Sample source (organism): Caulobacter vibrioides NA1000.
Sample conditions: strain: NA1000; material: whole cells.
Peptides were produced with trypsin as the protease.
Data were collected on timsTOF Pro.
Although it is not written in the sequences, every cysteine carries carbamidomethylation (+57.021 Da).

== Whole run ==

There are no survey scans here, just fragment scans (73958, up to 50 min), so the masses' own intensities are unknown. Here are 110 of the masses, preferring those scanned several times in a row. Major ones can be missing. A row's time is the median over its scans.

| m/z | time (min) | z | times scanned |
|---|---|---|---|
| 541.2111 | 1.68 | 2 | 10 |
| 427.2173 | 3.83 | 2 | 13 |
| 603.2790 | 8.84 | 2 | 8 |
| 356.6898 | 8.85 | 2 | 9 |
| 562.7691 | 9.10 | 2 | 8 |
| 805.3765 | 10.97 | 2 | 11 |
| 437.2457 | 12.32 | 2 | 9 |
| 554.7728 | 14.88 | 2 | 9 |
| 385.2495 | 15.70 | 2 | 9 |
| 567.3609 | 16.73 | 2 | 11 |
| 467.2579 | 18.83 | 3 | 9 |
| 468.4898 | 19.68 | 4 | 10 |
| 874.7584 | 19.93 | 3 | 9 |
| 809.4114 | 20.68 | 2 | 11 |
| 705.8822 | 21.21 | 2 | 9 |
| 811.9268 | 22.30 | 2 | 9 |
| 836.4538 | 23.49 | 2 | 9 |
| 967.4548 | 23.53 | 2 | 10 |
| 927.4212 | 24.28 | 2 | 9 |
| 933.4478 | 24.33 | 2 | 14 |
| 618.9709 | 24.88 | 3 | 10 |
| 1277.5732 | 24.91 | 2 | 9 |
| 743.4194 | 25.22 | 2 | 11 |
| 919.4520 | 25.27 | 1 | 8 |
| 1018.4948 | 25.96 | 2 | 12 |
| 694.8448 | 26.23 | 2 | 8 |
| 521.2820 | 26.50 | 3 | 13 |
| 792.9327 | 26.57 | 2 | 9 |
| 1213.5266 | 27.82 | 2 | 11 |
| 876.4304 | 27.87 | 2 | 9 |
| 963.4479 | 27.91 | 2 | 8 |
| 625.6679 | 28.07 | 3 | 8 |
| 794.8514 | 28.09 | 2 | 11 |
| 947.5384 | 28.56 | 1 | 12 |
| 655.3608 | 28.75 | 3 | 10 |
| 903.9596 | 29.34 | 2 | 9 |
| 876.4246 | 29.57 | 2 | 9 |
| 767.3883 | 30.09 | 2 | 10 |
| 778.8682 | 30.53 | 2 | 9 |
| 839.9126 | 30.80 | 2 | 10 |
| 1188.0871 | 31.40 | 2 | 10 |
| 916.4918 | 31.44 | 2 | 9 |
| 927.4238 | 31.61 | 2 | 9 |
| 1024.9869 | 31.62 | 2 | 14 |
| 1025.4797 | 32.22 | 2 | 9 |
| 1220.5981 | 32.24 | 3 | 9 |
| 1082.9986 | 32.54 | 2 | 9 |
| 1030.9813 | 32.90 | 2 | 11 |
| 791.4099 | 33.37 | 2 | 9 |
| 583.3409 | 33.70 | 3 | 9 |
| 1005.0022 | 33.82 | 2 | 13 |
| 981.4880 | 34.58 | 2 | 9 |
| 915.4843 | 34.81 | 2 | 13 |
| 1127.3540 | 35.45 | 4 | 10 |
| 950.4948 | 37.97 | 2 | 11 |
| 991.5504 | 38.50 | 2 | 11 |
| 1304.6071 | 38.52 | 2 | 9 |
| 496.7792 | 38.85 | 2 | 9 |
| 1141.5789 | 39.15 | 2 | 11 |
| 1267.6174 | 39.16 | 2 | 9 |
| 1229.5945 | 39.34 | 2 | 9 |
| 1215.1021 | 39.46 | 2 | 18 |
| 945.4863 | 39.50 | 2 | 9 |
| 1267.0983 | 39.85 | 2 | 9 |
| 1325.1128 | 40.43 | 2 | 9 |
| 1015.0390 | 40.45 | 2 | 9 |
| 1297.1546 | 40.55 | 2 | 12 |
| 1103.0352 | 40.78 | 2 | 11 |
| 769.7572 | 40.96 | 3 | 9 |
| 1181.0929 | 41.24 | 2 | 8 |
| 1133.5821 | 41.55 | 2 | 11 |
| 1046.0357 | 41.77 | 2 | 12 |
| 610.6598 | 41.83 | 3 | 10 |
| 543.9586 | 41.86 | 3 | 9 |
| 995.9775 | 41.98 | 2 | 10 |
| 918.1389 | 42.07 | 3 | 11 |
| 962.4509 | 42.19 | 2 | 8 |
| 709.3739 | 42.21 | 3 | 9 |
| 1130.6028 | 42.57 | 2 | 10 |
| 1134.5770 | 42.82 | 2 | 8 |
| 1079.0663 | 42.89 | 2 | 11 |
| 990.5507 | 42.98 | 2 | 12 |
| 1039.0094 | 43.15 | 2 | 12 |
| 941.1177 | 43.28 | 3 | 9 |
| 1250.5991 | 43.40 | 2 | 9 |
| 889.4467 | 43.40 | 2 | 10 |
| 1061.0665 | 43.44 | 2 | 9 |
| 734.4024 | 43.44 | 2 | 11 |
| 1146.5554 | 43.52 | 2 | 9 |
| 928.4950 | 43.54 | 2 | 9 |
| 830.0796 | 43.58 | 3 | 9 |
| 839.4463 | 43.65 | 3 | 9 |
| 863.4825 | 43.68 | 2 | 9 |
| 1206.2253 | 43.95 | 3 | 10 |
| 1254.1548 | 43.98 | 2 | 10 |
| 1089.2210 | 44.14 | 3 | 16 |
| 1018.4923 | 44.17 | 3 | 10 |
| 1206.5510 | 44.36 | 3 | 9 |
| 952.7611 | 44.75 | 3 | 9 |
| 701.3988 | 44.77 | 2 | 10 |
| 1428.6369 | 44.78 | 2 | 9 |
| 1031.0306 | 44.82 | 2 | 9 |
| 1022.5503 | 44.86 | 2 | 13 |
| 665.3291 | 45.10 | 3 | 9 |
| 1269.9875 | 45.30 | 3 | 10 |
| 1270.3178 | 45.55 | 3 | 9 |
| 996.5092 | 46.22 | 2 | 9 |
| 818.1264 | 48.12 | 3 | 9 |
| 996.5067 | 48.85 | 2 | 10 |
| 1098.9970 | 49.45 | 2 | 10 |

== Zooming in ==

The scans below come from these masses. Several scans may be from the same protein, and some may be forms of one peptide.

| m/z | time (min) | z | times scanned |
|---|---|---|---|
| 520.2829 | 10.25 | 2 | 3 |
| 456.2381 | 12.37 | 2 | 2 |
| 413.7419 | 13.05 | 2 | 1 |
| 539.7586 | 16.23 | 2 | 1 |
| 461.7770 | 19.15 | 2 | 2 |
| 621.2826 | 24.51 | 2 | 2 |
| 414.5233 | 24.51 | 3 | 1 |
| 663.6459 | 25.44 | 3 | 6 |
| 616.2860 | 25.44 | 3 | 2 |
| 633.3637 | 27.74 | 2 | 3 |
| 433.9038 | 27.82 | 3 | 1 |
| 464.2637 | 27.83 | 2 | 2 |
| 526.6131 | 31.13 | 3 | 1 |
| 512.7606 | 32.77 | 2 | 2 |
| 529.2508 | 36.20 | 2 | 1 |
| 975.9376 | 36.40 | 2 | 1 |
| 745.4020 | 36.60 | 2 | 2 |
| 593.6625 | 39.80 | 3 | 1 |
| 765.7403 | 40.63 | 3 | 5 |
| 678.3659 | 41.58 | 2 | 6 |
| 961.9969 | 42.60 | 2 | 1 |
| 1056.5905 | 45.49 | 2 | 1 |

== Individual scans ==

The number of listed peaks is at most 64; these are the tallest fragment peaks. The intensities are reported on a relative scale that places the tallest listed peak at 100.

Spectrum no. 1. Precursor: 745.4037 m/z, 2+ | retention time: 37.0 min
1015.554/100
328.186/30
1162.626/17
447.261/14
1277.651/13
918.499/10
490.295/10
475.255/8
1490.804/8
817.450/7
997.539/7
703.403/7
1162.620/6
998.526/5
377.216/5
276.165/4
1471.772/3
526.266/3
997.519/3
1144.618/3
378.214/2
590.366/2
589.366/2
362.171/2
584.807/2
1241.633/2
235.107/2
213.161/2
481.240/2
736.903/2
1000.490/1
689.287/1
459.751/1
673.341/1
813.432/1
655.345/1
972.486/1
Suggested sequence: LVDFPTNNVITTR
Chance of being right: 0.99
Runners-up: none in contention
Source protein: Uncharacterized protein (CCNA_03063, A0A0H3CAN2)
Labelled peaks:
y9 1015.55
b3 328.19
a4 447.26
y11 1277.65
y8 918.50
y4 490.30
b4 475.26
y7 817.45
y9-H2O 997.54
y6 703.40
y10 1162.62
y9-NH3 998.53
y3 377.22
y2 276.17
y10-H2O 1144.62
y5 589.37
internal VDF 362.17
b2 213.16
prec-NH3(2+) 736.90
y8(2+) 459.75
b6-H2O 655.35

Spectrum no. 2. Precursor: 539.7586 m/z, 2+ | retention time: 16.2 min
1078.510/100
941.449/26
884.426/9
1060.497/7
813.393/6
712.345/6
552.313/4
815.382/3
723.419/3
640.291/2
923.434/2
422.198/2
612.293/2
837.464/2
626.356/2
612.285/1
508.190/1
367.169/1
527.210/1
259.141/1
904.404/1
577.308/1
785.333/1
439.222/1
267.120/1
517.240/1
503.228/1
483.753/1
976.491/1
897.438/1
Suggested sequence: HGATCLYTR
Chance of being right: 0.99
Runners-up: none in contention
Source protein: Uncharacterized protein (CCNA_01505, A0A0H3C6S9)
Labelled peaks:
prec 1078.51
y8 941.45
y7 884.43
y6 813.39
y5 712.35
y4 552.31
b6 640.29
y8-H2O 923.43
y3-NH3 422.20
a6 612.29
b4 367.17
b5 527.21
y2-NH3 259.14
b8 904.40
b7-H2O 785.33
y3 439.22

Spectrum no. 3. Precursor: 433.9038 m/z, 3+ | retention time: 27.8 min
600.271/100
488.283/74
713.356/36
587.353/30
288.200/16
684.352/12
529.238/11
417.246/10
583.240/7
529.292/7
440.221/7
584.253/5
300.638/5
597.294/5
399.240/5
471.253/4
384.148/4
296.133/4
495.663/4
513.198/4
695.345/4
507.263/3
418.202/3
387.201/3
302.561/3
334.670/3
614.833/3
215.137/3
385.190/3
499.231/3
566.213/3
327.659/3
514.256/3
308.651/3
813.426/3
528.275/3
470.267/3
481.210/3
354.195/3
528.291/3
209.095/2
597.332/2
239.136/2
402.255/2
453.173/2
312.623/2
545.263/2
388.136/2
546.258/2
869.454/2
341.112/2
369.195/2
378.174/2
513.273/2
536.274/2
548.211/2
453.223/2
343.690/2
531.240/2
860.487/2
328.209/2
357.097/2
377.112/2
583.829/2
Suggested sequence: AQREDIVAELR
Chance of being right: 0.99
Runners-up: none in contention
Source protein: Uncharacterized protein (CCNA_03063, A0A0H3CAN2)
Labelled peaks:
b5 600.27
y4 488.28
b6 713.36
y5 587.35
y2 288.20
internal QRED 529.24
y3 417.25
b5-NH3 583.24
b5(2+) 300.64
y3-H2O 399.24
y4-NH3 471.25
b6-H2O 695.35
y10(2+) 614.83
y4-H2O 470.27
a3 328.21

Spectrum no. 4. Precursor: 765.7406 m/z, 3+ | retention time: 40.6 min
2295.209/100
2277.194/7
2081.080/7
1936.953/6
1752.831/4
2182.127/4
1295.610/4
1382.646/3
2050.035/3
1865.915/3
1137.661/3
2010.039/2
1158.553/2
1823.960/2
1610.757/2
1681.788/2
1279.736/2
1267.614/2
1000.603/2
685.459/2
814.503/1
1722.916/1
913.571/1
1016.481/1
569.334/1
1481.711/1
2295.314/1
Suggested sequence: ITAWTGDRDAAHSVEAAIALVK
Chance of being right: 0.99
Runners-up: none in contention
Source protein: Large ribosomal subunit protein uL1 (rplA, B8H0P3)
Labelled peaks:
prec 2295.21
y20 2081.08
b19 1936.95
b17 1752.83
y21 2182.13
b12 1295.61
b13 1382.65
b20 2050.04
b18 1865.92
y11 1137.66
y19 2010.04
b11 1158.55
y18 1823.96
b15 1610.76
b16 1681.79
y13 1279.74
a12 1267.61
y10 1000.60
y7 685.46
y8 814.50
y17 1722.92
y9 913.57
b9 1016.48
y11(2+) 569.33
b14 1481.71

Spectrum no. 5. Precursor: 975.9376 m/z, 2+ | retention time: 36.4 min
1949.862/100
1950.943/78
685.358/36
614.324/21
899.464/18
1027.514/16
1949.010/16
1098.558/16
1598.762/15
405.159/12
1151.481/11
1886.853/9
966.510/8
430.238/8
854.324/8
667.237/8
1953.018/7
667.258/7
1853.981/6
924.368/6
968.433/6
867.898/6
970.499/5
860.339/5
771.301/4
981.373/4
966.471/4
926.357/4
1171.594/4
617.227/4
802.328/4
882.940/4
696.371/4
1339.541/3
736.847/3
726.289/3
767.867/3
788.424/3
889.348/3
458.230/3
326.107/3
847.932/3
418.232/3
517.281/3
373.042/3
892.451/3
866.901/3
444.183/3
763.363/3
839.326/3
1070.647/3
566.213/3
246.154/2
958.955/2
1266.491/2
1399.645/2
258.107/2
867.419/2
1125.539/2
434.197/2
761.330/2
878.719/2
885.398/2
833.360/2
Suggested sequence: AM[+15.9949]WFDDAAGAVDAPSPSAR
Chance of being right: 0.99
Runners-up: none in contention
Source protein: NADH-quinone oxidoreductase subunit N (nuoN, A0A0H3CAW8)
Labelled peaks:
y7 685.36
y6 614.32
y9 899.46
y11 1027.51
y12 1098.56
b3 405.16
b11 1151.48
y4 430.24
b5 667.26
b8 924.37
y10 970.50
b9 981.37
y5 517.28
y17(2+) 866.90
y2 246.15
b12 1266.49
y15 1399.65
internal DAA 258.11

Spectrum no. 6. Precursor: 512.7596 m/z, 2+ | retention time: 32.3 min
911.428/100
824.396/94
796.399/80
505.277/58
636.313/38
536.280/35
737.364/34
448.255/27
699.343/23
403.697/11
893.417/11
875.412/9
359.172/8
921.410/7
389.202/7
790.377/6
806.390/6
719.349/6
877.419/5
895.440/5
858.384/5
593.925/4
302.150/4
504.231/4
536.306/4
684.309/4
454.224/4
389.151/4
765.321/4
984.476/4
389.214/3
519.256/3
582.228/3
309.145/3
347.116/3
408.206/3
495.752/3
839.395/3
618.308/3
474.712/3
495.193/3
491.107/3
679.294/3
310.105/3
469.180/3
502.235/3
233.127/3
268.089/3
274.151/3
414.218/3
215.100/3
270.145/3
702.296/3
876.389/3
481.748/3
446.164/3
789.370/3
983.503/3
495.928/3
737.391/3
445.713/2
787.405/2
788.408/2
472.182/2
Suggested sequence: LSSTMGPGFK
Chance of being right: 0.99
Runners-up: none in contention
Source protein: Large ribosomal subunit protein uL1 (rplA, B8H0P3)
Labelled peaks:
y9 911.43
y8 824.40
y5 505.28
y6 636.31
y7 737.36
y4 448.26
y8-H2O(2+) 403.70
y9-H2O 893.42
internal GPGF 359.17
b4 389.20
y8-H2O 806.39
y7-H2O 719.35
internal PGF 302.15
b5-H2O 502.24
b3-H2O 270.15

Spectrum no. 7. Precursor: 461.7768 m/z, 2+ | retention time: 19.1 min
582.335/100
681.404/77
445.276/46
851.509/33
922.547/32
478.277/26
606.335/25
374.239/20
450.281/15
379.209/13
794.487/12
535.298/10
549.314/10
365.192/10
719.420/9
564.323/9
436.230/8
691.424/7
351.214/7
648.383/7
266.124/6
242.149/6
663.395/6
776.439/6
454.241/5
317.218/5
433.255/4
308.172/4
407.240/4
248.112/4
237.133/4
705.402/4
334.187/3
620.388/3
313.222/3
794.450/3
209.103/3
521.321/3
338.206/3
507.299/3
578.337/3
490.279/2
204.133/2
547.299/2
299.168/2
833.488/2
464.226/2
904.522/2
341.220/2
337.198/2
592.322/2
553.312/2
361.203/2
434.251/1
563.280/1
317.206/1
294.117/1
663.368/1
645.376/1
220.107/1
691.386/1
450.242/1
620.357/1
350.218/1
Suggested sequence: AGIVHAGIGK
Chance of being right: 0.99
Runners-up: none in contention
Source protein: Large ribosomal subunit protein uL1 (rplA, B8H0P3)
Labelled peaks:
y6 582.34
y7 681.40
y5 445.28
y9 851.51
prec 922.55
b5 478.28
b7 606.34
y4 374.24
a5 450.28
internal HAGI 379.21
y8 794.49
b6 549.31
internal VHAG 365.19
b8 719.42
a8 691.42
internal HAG 266.12
b3 242.15
b9 776.44
y3 317.22
internal VHA 308.17
internal GIVH 407.24
internal VH 237.13
a4 313.22
internal HA 209.10
a6 521.32
a7 578.34
y2 204.13
internal AGIG 299.17
b4 341.22
internal IVH 350.22

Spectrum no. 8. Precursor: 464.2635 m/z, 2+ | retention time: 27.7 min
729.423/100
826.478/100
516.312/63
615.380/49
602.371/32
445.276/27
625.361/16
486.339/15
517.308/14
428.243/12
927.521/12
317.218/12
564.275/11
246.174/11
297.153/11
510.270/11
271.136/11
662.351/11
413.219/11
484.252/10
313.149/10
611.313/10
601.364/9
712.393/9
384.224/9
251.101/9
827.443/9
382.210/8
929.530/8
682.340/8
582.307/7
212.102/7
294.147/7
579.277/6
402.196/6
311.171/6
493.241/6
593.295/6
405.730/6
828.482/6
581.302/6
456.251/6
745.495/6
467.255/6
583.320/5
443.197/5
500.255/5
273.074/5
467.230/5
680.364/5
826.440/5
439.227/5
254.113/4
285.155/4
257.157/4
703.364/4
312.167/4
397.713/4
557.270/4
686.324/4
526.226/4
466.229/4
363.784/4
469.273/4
Suggested sequence: TPNVAQAVK
Chance of being right: 0.99
Runners-up: none in contention
Source protein: Large ribosomal subunit protein uL1 (rplA, B8H0P3)
Labelled peaks:
y7 729.42
y8 826.48
y5 516.31
y6 615.38
y4 445.28
prec 927.52
y3 317.22
b3 313.15
b6 611.31
y7-NH3 712.39
internal PNVA 382.21
internal PN 212.10
internal PNV 311.17
internal PNVAQA 581.30
a6 583.32
a3 285.16
b5-NH3 466.23

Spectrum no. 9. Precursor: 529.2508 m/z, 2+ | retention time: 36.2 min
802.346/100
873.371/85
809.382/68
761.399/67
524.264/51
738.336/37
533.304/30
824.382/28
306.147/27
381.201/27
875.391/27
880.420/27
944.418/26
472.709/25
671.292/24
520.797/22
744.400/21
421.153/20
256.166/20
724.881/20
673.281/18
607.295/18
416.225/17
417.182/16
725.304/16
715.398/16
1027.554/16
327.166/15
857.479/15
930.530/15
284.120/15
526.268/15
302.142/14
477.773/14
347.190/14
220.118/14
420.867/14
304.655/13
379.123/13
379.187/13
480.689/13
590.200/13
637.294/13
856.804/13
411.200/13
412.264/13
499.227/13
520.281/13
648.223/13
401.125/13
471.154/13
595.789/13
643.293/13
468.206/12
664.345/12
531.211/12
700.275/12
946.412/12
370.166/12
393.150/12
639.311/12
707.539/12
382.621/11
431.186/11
Suggested sequence: LAAMM[+15.9949]MFAR
Chance of being right: 0.95
Runners-up: none in contention
Source protein: NADH-quinone oxidoreductase subunit N (nuoN, A0A0H3CAW8)
Labelled peaks:
y6 802.35
y7 873.37
y7-CH4SO 809.38
y4 524.26
y6-CH4SO 738.34
y8-CH4SO 880.42
y8 944.42
y8(2+) 472.71
y5 671.29
internal AAMM[+15.9949] 421.15
b3 256.17

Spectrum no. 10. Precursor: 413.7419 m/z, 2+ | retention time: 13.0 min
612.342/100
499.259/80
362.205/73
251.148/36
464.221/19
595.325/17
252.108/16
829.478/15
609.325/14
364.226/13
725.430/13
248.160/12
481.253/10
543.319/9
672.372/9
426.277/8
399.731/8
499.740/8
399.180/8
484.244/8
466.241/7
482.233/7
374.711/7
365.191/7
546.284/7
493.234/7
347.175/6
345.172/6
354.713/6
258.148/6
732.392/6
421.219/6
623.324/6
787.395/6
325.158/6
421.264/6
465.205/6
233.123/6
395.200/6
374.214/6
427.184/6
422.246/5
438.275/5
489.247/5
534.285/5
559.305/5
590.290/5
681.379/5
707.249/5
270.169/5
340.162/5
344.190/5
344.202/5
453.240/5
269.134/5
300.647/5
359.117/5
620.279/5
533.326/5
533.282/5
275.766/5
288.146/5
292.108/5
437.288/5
Suggested sequence: TLLHNTK
Chance of being right: 0.99
Runners-up: none in contention
Source protein: Aspartate protease (CCNA_00508, A0A0H3C3W8)
Labelled peaks:
y5 612.34
y4 499.26
y3 362.21
internal LH 251.15
y5-NH3 595.33
internal HN 252.11
y6 725.43
y2 248.16
y4-H2O 481.25
internal LHNT 466.24
y4-NH3 482.23
internal LHN 365.19
y3-NH3 345.17
y3-H2O 344.19

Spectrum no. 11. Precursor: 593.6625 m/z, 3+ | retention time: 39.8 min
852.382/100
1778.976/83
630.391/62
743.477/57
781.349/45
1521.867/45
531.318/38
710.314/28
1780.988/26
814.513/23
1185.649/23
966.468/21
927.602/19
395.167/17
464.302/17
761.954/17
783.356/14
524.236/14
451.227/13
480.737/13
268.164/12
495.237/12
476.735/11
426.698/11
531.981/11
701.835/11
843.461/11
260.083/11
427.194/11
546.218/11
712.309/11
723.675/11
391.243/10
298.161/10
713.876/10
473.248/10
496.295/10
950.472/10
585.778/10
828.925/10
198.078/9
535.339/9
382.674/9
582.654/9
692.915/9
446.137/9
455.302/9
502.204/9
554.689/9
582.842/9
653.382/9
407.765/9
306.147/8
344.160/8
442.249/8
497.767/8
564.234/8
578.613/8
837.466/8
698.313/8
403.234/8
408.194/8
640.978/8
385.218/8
Suggested sequence: DAAHSVEAAIALVKANAK
Chance of being right: 0.99
Runners-up: none in contention
Source protein: Large ribosomal subunit protein uL1 (rplA, B8H0P3)
Labelled peaks:
b9 852.38
prec 1778.98
y6 630.39
y7 743.48
b8 781.35
y15 1521.87
y5 531.32
b7 710.31
y8 814.51
y9 927.60
b4 395.17
y9(2+) 464.30
b9(2+) 426.70
y11(2+) 535.34
y14(2+) 692.92
y8(2+) 407.77
y4 403.23
y4-H2O 385.22

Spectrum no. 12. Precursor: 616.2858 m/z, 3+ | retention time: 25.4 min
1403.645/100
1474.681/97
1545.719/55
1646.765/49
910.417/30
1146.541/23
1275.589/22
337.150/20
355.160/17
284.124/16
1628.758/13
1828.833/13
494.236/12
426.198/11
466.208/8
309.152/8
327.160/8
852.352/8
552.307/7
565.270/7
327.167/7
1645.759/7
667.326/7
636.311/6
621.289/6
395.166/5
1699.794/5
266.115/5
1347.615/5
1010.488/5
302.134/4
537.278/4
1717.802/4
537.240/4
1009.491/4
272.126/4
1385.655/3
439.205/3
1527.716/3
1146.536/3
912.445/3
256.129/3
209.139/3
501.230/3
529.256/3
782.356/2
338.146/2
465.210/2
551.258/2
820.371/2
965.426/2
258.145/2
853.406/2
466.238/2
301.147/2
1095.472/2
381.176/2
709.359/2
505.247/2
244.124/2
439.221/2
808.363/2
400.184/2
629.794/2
Suggested sequence: EATAAGAEHVGADDLYEK
Chance of being right: 0.99
Runners-up: none in contention
Source protein: Large ribosomal subunit protein uL1 (rplA, B8H0P3)
Labelled peaks:
y13 1403.65
y14 1474.68
y15 1545.72
y16 1646.77
y8 910.42
y10 1146.54
y11 1275.59
b4-H2O 355.16
b3-H2O 284.12
y16-H2O 1628.76
b5-H2O 426.20
y4 552.31
y10-NH3(2+) 565.27
y5 667.33
internal GAEH 395.17
y17-H2O 1699.79
b3 302.13
y17 1717.80
y9 1009.49
y15-H2O 1527.72
b6 501.23
y6 782.36
internal AEH 338.15
b9-H2O 820.37
y2-H2O 258.15
y7 853.41
y9(2+) 505.25
y3 439.22

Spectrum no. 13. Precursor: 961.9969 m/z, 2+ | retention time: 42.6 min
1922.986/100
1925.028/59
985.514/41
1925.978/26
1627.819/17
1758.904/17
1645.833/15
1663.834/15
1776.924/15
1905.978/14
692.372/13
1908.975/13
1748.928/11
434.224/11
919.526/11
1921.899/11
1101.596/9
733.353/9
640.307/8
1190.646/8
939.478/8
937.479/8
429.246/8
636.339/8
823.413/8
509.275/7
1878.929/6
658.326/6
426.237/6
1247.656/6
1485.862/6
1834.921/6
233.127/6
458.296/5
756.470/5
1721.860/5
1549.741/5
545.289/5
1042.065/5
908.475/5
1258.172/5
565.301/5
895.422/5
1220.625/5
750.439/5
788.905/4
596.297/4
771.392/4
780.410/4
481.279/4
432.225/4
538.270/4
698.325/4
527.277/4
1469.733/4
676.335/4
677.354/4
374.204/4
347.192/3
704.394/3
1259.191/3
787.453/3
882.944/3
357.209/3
Suggested sequence: VGLSSTMGPGFKVDISSIGA
Chance of being right: 0.90
Runners-up: none in contention
Source protein: Large ribosomal subunit protein uL1 (rplA, B8H0P3)
Labelled peaks:
prec 1922.99
b18-H2O 1758.90
b17-H2O 1645.83
b17 1663.83
b18 1776.92
a18 1748.93
y5 434.22
b8 733.35
y12 1190.65
b17-H2O(2+) 823.41
b7-H2O 658.33
b5-H2O 426.24
y13 1247.66
y16-NH3 1549.74
b6 545.29
b19-H2O(2+) 908.48
b16(2+) 788.91
b6-H2O 527.28
b7 676.34
y4 347.19
b4 357.21

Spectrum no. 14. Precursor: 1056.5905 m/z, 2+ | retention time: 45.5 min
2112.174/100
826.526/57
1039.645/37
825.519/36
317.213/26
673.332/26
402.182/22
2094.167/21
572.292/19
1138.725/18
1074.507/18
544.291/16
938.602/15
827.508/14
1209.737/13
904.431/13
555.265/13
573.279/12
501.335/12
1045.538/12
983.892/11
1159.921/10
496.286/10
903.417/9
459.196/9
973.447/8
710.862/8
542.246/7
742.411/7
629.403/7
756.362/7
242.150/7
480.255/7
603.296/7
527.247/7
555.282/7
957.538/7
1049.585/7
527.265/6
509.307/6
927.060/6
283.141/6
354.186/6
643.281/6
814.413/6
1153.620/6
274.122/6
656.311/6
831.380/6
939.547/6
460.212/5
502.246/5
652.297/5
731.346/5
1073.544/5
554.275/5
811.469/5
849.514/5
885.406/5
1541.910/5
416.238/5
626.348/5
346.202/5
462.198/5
Suggested sequence: AQMAGITTEAVTLPVQIAGLK
Chance of being right: 0.99
Runners-up: none in contention
Source protein: Aspartate protease (CCNA_00508, A0A0H3C3W8)
Labelled peaks:
prec 2112.17
y10 1039.65
y8 825.52
y3 317.21
b7 673.33
b4 402.18
b6 572.29
y11 1138.73
a6 544.29
y9 938.60
y16(2+) 827.51
y12 1209.74
b6-NH3 555.27
y5 501.34
a11 1045.54
b9 903.42
b5 459.20
y6 629.40
b8-H2O 756.36
internal AGI 242.15
internal PVQIA 509.31
b7-NH3 656.31
b11 1073.54
b6-H2O 554.28
b9-H2O 885.41

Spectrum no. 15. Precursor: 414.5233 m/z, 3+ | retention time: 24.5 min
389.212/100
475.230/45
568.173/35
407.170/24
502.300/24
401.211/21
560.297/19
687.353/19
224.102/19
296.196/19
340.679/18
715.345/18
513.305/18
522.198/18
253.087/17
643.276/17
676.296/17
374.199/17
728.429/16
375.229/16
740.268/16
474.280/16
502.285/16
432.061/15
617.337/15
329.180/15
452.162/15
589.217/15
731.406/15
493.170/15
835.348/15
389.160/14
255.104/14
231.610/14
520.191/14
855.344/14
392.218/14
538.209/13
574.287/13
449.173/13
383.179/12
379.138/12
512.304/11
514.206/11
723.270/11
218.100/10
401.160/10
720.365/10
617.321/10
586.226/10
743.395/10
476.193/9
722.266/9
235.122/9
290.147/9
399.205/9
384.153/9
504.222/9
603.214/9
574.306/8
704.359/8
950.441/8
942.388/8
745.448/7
Suggested sequence: GPHDMSDLVDR
Chance of being right: 0.99
Runners-up: none in contention
Source protein: Uncharacterized protein (CCNA_03063, A0A0H3CAN2)
Labelled peaks:
y3 389.21
b4 407.17
y4 502.30
b7 740.27
b8-H2O 835.35
b4-H2O 389.16
b5 538.21
y5 617.32
y2 290.15
y6 704.36

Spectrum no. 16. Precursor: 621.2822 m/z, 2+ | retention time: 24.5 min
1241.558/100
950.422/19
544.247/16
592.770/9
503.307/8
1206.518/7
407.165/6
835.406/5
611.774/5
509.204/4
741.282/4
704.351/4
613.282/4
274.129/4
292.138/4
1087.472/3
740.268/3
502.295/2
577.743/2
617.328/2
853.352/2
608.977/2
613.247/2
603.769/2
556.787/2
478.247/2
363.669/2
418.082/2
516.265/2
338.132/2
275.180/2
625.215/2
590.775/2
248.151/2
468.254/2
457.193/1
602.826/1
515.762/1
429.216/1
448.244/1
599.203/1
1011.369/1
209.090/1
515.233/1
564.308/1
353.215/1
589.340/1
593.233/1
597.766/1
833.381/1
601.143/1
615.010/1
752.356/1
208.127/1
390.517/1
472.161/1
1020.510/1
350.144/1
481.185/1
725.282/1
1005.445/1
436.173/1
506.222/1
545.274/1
Same neutral mass as scan 15, in a different charge state and at about the same time. The peaks in common include that scan's b4, b7, y4, y5 and y6.
Suggested sequence: GPHDMSDLVDR
Chance of being right: 0.99
Runners-up: none in contention
Source protein: Uncharacterized protein (CCNA_03063, A0A0H3CAN2)
Labelled peaks:
prec 1241.56
y8 950.42
y9(2+) 544.25
y10(2+) 592.77
b4 407.17
y7 835.41
y6 704.35
b3-H2O 274.13
b3 292.14
y9 1087.47
b7 740.27
y4 502.30
y5 617.33
b8 853.35
internal PHD 350.14
internal PHDM 481.19

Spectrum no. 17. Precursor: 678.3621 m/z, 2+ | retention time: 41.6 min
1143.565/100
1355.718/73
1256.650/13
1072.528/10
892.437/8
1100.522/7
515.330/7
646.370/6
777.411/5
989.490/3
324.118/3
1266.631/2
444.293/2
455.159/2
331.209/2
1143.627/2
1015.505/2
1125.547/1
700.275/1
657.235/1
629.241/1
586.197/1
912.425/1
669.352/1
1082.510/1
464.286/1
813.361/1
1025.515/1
Suggested sequence: VIAT[-18.0106]PDMMALVGR
Chance of being right: 0.90
Runners-up: none in contention
Source protein: Large ribosomal subunit protein uL1 (rplA, B8H0P3)
Labelled peaks:
y11 1143.57
prec 1355.72
y12 1256.65
y10 1072.53
y8 892.44
y5 515.33
y6 646.37
y7 777.41
y9 989.49
y4 444.29
y3 331.21
y11-H2O 1125.55
b9 912.43
prec-H2O(2+) 669.35
b5 464.29
b10 1025.52

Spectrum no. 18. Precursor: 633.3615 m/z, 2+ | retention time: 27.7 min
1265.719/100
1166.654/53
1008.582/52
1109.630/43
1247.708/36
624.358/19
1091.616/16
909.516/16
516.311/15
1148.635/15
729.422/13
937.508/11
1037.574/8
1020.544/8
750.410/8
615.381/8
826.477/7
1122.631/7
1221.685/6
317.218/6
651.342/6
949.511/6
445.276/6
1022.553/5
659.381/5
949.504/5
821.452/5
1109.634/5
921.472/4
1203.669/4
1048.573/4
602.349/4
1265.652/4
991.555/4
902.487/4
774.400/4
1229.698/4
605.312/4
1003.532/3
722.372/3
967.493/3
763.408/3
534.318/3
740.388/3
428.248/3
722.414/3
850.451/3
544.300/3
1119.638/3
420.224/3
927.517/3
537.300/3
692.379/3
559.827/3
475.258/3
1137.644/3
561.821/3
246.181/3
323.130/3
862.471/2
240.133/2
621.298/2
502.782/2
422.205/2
Relative to scan 8, the neutral mass is about 338.20 Da heavier. The peaks in common include scan 8's y3, y4, y5, y6, y7 and y8. Moved by the same mass: scan 8's b3 to 651.34 (b7 here), b6 to 949.51 (b10 here).
Suggested sequence: VGTVT[-18.0106]PNVAQAVK
Chance of being right: 0.90
Runners-up: none in contention
Source protein: Large ribosomal subunit protein uL1 (rplA, B8H0P3)
Labelled peaks:
prec 1265.72
y12 1166.65
y10 1008.58
y11 1109.63
prec-H2O(2+) 624.36
y11-H2O 1091.62
y9 909.52
y5 516.31
y12-H2O 1148.64
y7 729.42
b11 1020.54
b8 750.41
y6 615.38
y8 826.48
y3 317.22
b7 651.34
b10 949.51
y4 445.28
b9 821.45
y10-NH3 991.56
b11-NH3 1003.53
y4-NH3 428.25
a8 722.41
b6 537.30
y2 246.18
b3-H2O 240.13

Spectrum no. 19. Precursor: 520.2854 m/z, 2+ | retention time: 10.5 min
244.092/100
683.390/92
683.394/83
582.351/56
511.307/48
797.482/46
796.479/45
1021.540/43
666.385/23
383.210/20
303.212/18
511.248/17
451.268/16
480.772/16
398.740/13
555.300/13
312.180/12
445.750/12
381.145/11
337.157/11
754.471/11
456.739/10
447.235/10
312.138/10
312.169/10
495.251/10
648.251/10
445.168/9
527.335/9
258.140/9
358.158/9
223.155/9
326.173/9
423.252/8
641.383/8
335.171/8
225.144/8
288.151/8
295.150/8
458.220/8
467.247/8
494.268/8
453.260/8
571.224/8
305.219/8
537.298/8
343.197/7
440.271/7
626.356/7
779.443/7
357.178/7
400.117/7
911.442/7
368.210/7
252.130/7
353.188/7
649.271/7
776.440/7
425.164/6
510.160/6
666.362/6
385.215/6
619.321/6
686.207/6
Suggested sequence: DQITAAHRK
Chance of being right: 0.99
Runners-up: none in contention
Source protein: DUF3606 domain-containing protein (CCNA_00428, A0A0H3C5V9)
Labelled peaks:
b2 244.09
y6 683.39
y5 582.35
y4 511.31
y7 iso1 797.48
y7 796.48
y2 303.21
b5-H2O 511.25
y7(2+) 398.74
b8(2+) 447.24
y3-NH3 423.25
b4 458.22
internal QIT 343.20
y3 440.27
y7-NH3 779.44
b3 357.18
y6-NH3 666.36

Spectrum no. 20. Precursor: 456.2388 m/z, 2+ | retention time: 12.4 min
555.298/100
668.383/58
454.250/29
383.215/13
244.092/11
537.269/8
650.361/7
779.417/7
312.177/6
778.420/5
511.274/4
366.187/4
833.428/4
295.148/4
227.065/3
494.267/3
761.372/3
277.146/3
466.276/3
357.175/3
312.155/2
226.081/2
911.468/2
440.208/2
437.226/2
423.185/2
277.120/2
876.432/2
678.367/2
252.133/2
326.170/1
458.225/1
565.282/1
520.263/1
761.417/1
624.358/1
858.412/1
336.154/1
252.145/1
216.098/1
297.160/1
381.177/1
Relative to scan 19, the neutral mass is about 128.09 Da lighter. The peaks in common include scan 19's b2, b3 and b4. Shifted by that mass: that scan's y3 to 312.18 (y2 here), y4 to 383.22 (y3 here), y5 to 454.25 (y4 here), y6 to 555.30 (y5 here), y7 to 668.38 (y6 here).
Suggested sequence: DQITAAHR
Chance of being right: 0.99
Runners-up: none in contention
Source protein: DUF3606 domain-containing protein (CCNA_00428, A0A0H3C5V9)
Labelled peaks:
y5 555.30
y6 668.38
y4 454.25
y3 383.22
b2 244.09
y7-NH3 779.42
y2 312.18
y3-NH3 366.19
y2-NH3 295.15
b2-NH3 227.07
b3 357.18
b2-H2O 226.08
prec 911.47
b4-H2O 440.21
y4-NH3 437.23
b4 458.23
a2 216.10

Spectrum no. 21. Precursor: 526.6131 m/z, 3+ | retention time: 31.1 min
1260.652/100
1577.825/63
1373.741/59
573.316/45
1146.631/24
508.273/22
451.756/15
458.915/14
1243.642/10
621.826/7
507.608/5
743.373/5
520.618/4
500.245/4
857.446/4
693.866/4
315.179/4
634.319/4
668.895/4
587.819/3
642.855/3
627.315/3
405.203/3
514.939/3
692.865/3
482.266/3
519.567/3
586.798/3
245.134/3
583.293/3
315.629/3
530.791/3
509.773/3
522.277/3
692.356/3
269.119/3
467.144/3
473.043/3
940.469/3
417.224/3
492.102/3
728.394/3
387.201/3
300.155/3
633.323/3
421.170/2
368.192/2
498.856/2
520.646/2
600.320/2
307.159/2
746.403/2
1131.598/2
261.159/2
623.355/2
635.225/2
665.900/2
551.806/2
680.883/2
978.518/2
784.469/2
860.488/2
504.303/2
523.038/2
Suggested sequence: GFIDKDRLDLTER
Chance of being right: 0.99
Runners-up: none in contention
Source protein: DUF3606 domain-containing protein (CCNA_00428, A0A0H3C5V9)
Labelled peaks:
y10 1260.65
prec 1577.83
y11 1373.74
y9(2+) 573.32
y7(2+) 451.76
y10-H2O(2+) 621.83
y12(3+) 507.61
internal DRLD 500.25
y6-H2O 728.39
y3-H2O 387.20
y5 633.32
y6 746.40
internal FI 261.16

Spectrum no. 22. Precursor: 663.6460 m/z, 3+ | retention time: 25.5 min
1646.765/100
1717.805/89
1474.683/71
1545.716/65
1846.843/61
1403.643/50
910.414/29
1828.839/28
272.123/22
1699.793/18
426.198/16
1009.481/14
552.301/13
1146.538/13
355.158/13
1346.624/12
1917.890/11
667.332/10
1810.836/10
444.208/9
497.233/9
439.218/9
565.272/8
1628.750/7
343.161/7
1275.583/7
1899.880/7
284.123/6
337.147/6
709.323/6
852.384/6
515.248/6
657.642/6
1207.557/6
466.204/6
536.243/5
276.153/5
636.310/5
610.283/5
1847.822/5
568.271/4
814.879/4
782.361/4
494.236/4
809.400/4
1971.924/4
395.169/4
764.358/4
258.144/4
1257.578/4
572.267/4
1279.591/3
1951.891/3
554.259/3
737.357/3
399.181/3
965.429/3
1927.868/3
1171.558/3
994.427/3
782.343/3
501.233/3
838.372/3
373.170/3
Compared with scan 12, the neutral mass is about 142.08 Da heavier. Shared peaks include that scan's y9, y10, y11, y13, y14, y15, y16 and y17. Shifted by that mass: scan 12's b3 to 444.21 (b5 here).
Suggested sequence: AAEATAAGAEHVGADDLYEK
Chance of being right: 0.99
Runners-up: none in contention
Source protein: Large ribosomal subunit protein uL1 (rplA, B8H0P3)
Labelled peaks:
y16 1646.77
y17 1717.81
y14 1474.68
y15 1545.72
y18 1846.84
y13 1403.64
y8 910.41
y18-H2O 1828.84
b3 272.12
y17-H2O 1699.79
b5-H2O 426.20
y9 1009.48
y4 552.30
y10 1146.54
y12 1346.62
y19 1917.89
y5 667.33
b5 444.21
b6-H2O 497.23
y3 439.22
y16-H2O 1628.75
b4 343.16
y11 1275.58
y19-H2O 1899.88
b6 515.25
prec-H2O(3+) 657.64
b14 1207.56
y2 276.15
b7-H2O 568.27
y16-H2O(2+) 814.88
y6 782.36
internal GAEH 395.17
y2-H2O 258.14
y11-H2O 1257.58
internal AEAT 373.17

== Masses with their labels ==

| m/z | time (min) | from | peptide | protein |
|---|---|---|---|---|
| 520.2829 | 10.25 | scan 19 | DQITAAHRK | DUF3606 domain-containing protein (A0A0H3C5V9) |
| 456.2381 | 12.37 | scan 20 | DQITAAHR | DUF3606 domain-containing protein (A0A0H3C5V9) |
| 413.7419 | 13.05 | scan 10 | TLLHNTK | Aspartate protease (A0A0H3C3W8) |
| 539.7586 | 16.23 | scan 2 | HGATCLYTR | Uncharacterized protein (A0A0H3C6S9) |
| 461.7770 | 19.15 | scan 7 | AGIVHAGIGK | rplA |
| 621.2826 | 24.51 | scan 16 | GPHDMSDLVDR | Uncharacterized protein (A0A0H3CAN2) |
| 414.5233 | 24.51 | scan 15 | GPHDMSDLVDR | Uncharacterized protein (A0A0H3CAN2) |
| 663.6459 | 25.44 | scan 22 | AAEATAAGAEHVGADDLYEK | rplA |
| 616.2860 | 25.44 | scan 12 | EATAAGAEHVGADDLYEK | rplA |
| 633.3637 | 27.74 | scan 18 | VGTVT[-18.0106]PNVAQAVK | rplA |
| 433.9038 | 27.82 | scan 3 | AQREDIVAELR | Uncharacterized protein (A0A0H3CAN2) |
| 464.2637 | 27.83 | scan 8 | TPNVAQAVK | rplA |
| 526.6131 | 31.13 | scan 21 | GFIDKDRLDLTER | DUF3606 domain-containing protein (A0A0H3C5V9) |
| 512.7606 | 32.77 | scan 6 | LSSTMGPGFK | rplA |
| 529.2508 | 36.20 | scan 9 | LAAMM[+15.9949]MFAR | nuoN |
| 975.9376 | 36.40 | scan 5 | AM[+15.9949]WFDDAAGAVDAPSPSAR | nuoN |
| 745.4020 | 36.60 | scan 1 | LVDFPTNNVITTR | Uncharacterized protein (A0A0H3CAN2) |
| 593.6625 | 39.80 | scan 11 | DAAHSVEAAIALVKANAK | rplA |
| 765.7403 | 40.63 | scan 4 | ITAWTGDRDAAHSVEAAIALVK | rplA |
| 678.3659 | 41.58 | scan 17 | VIAT[-18.0106]PDMMALVGR | rplA |
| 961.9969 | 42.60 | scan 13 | VGLSSTMGPGFKVDISSIGA | rplA |
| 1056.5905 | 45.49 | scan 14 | AQMAGITTEAVTLPVQIAGLK | Aspartate protease (A0A0H3C3W8) |

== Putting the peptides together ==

- Scans 1, 3, 15 and 16: 3 peptides of Uncharacterized protein (CCNA_03063, A0A0H3CAN2). These scans cover residues 39-49, 61-71 and 236-248 of its 365 residues.
- Scans 4, 6, 7, 8, 11, 12, 13, 17, 18 and 22: 10 peptides of Large ribosomal subunit protein uL1 (rplA, B8H0P3). These scans cover residues 8-33, 82-101, 112-124, 140-152, 166-175 and 210-229 of its 229 residues.
- Scans 5 and 9: 2 peptides of NADH-quinone oxidoreductase subunit N (nuoN, A0A0H3CAW8). These scans cover residues 251-259 and 433-451 of its 486 residues.
- Scans 10 and 14: 2 peptides of Aspartate protease (CCNA_00508, A0A0H3C3W8). These scans cover residues 58-85 of its 257 residues.
- Scans 19, 20 and 21: 3 peptides of DUF3606 domain-containing protein (CCNA_00428, A0A0H3C5V9). These scans cover residues 9-21 and 36-44 of its 60 residues.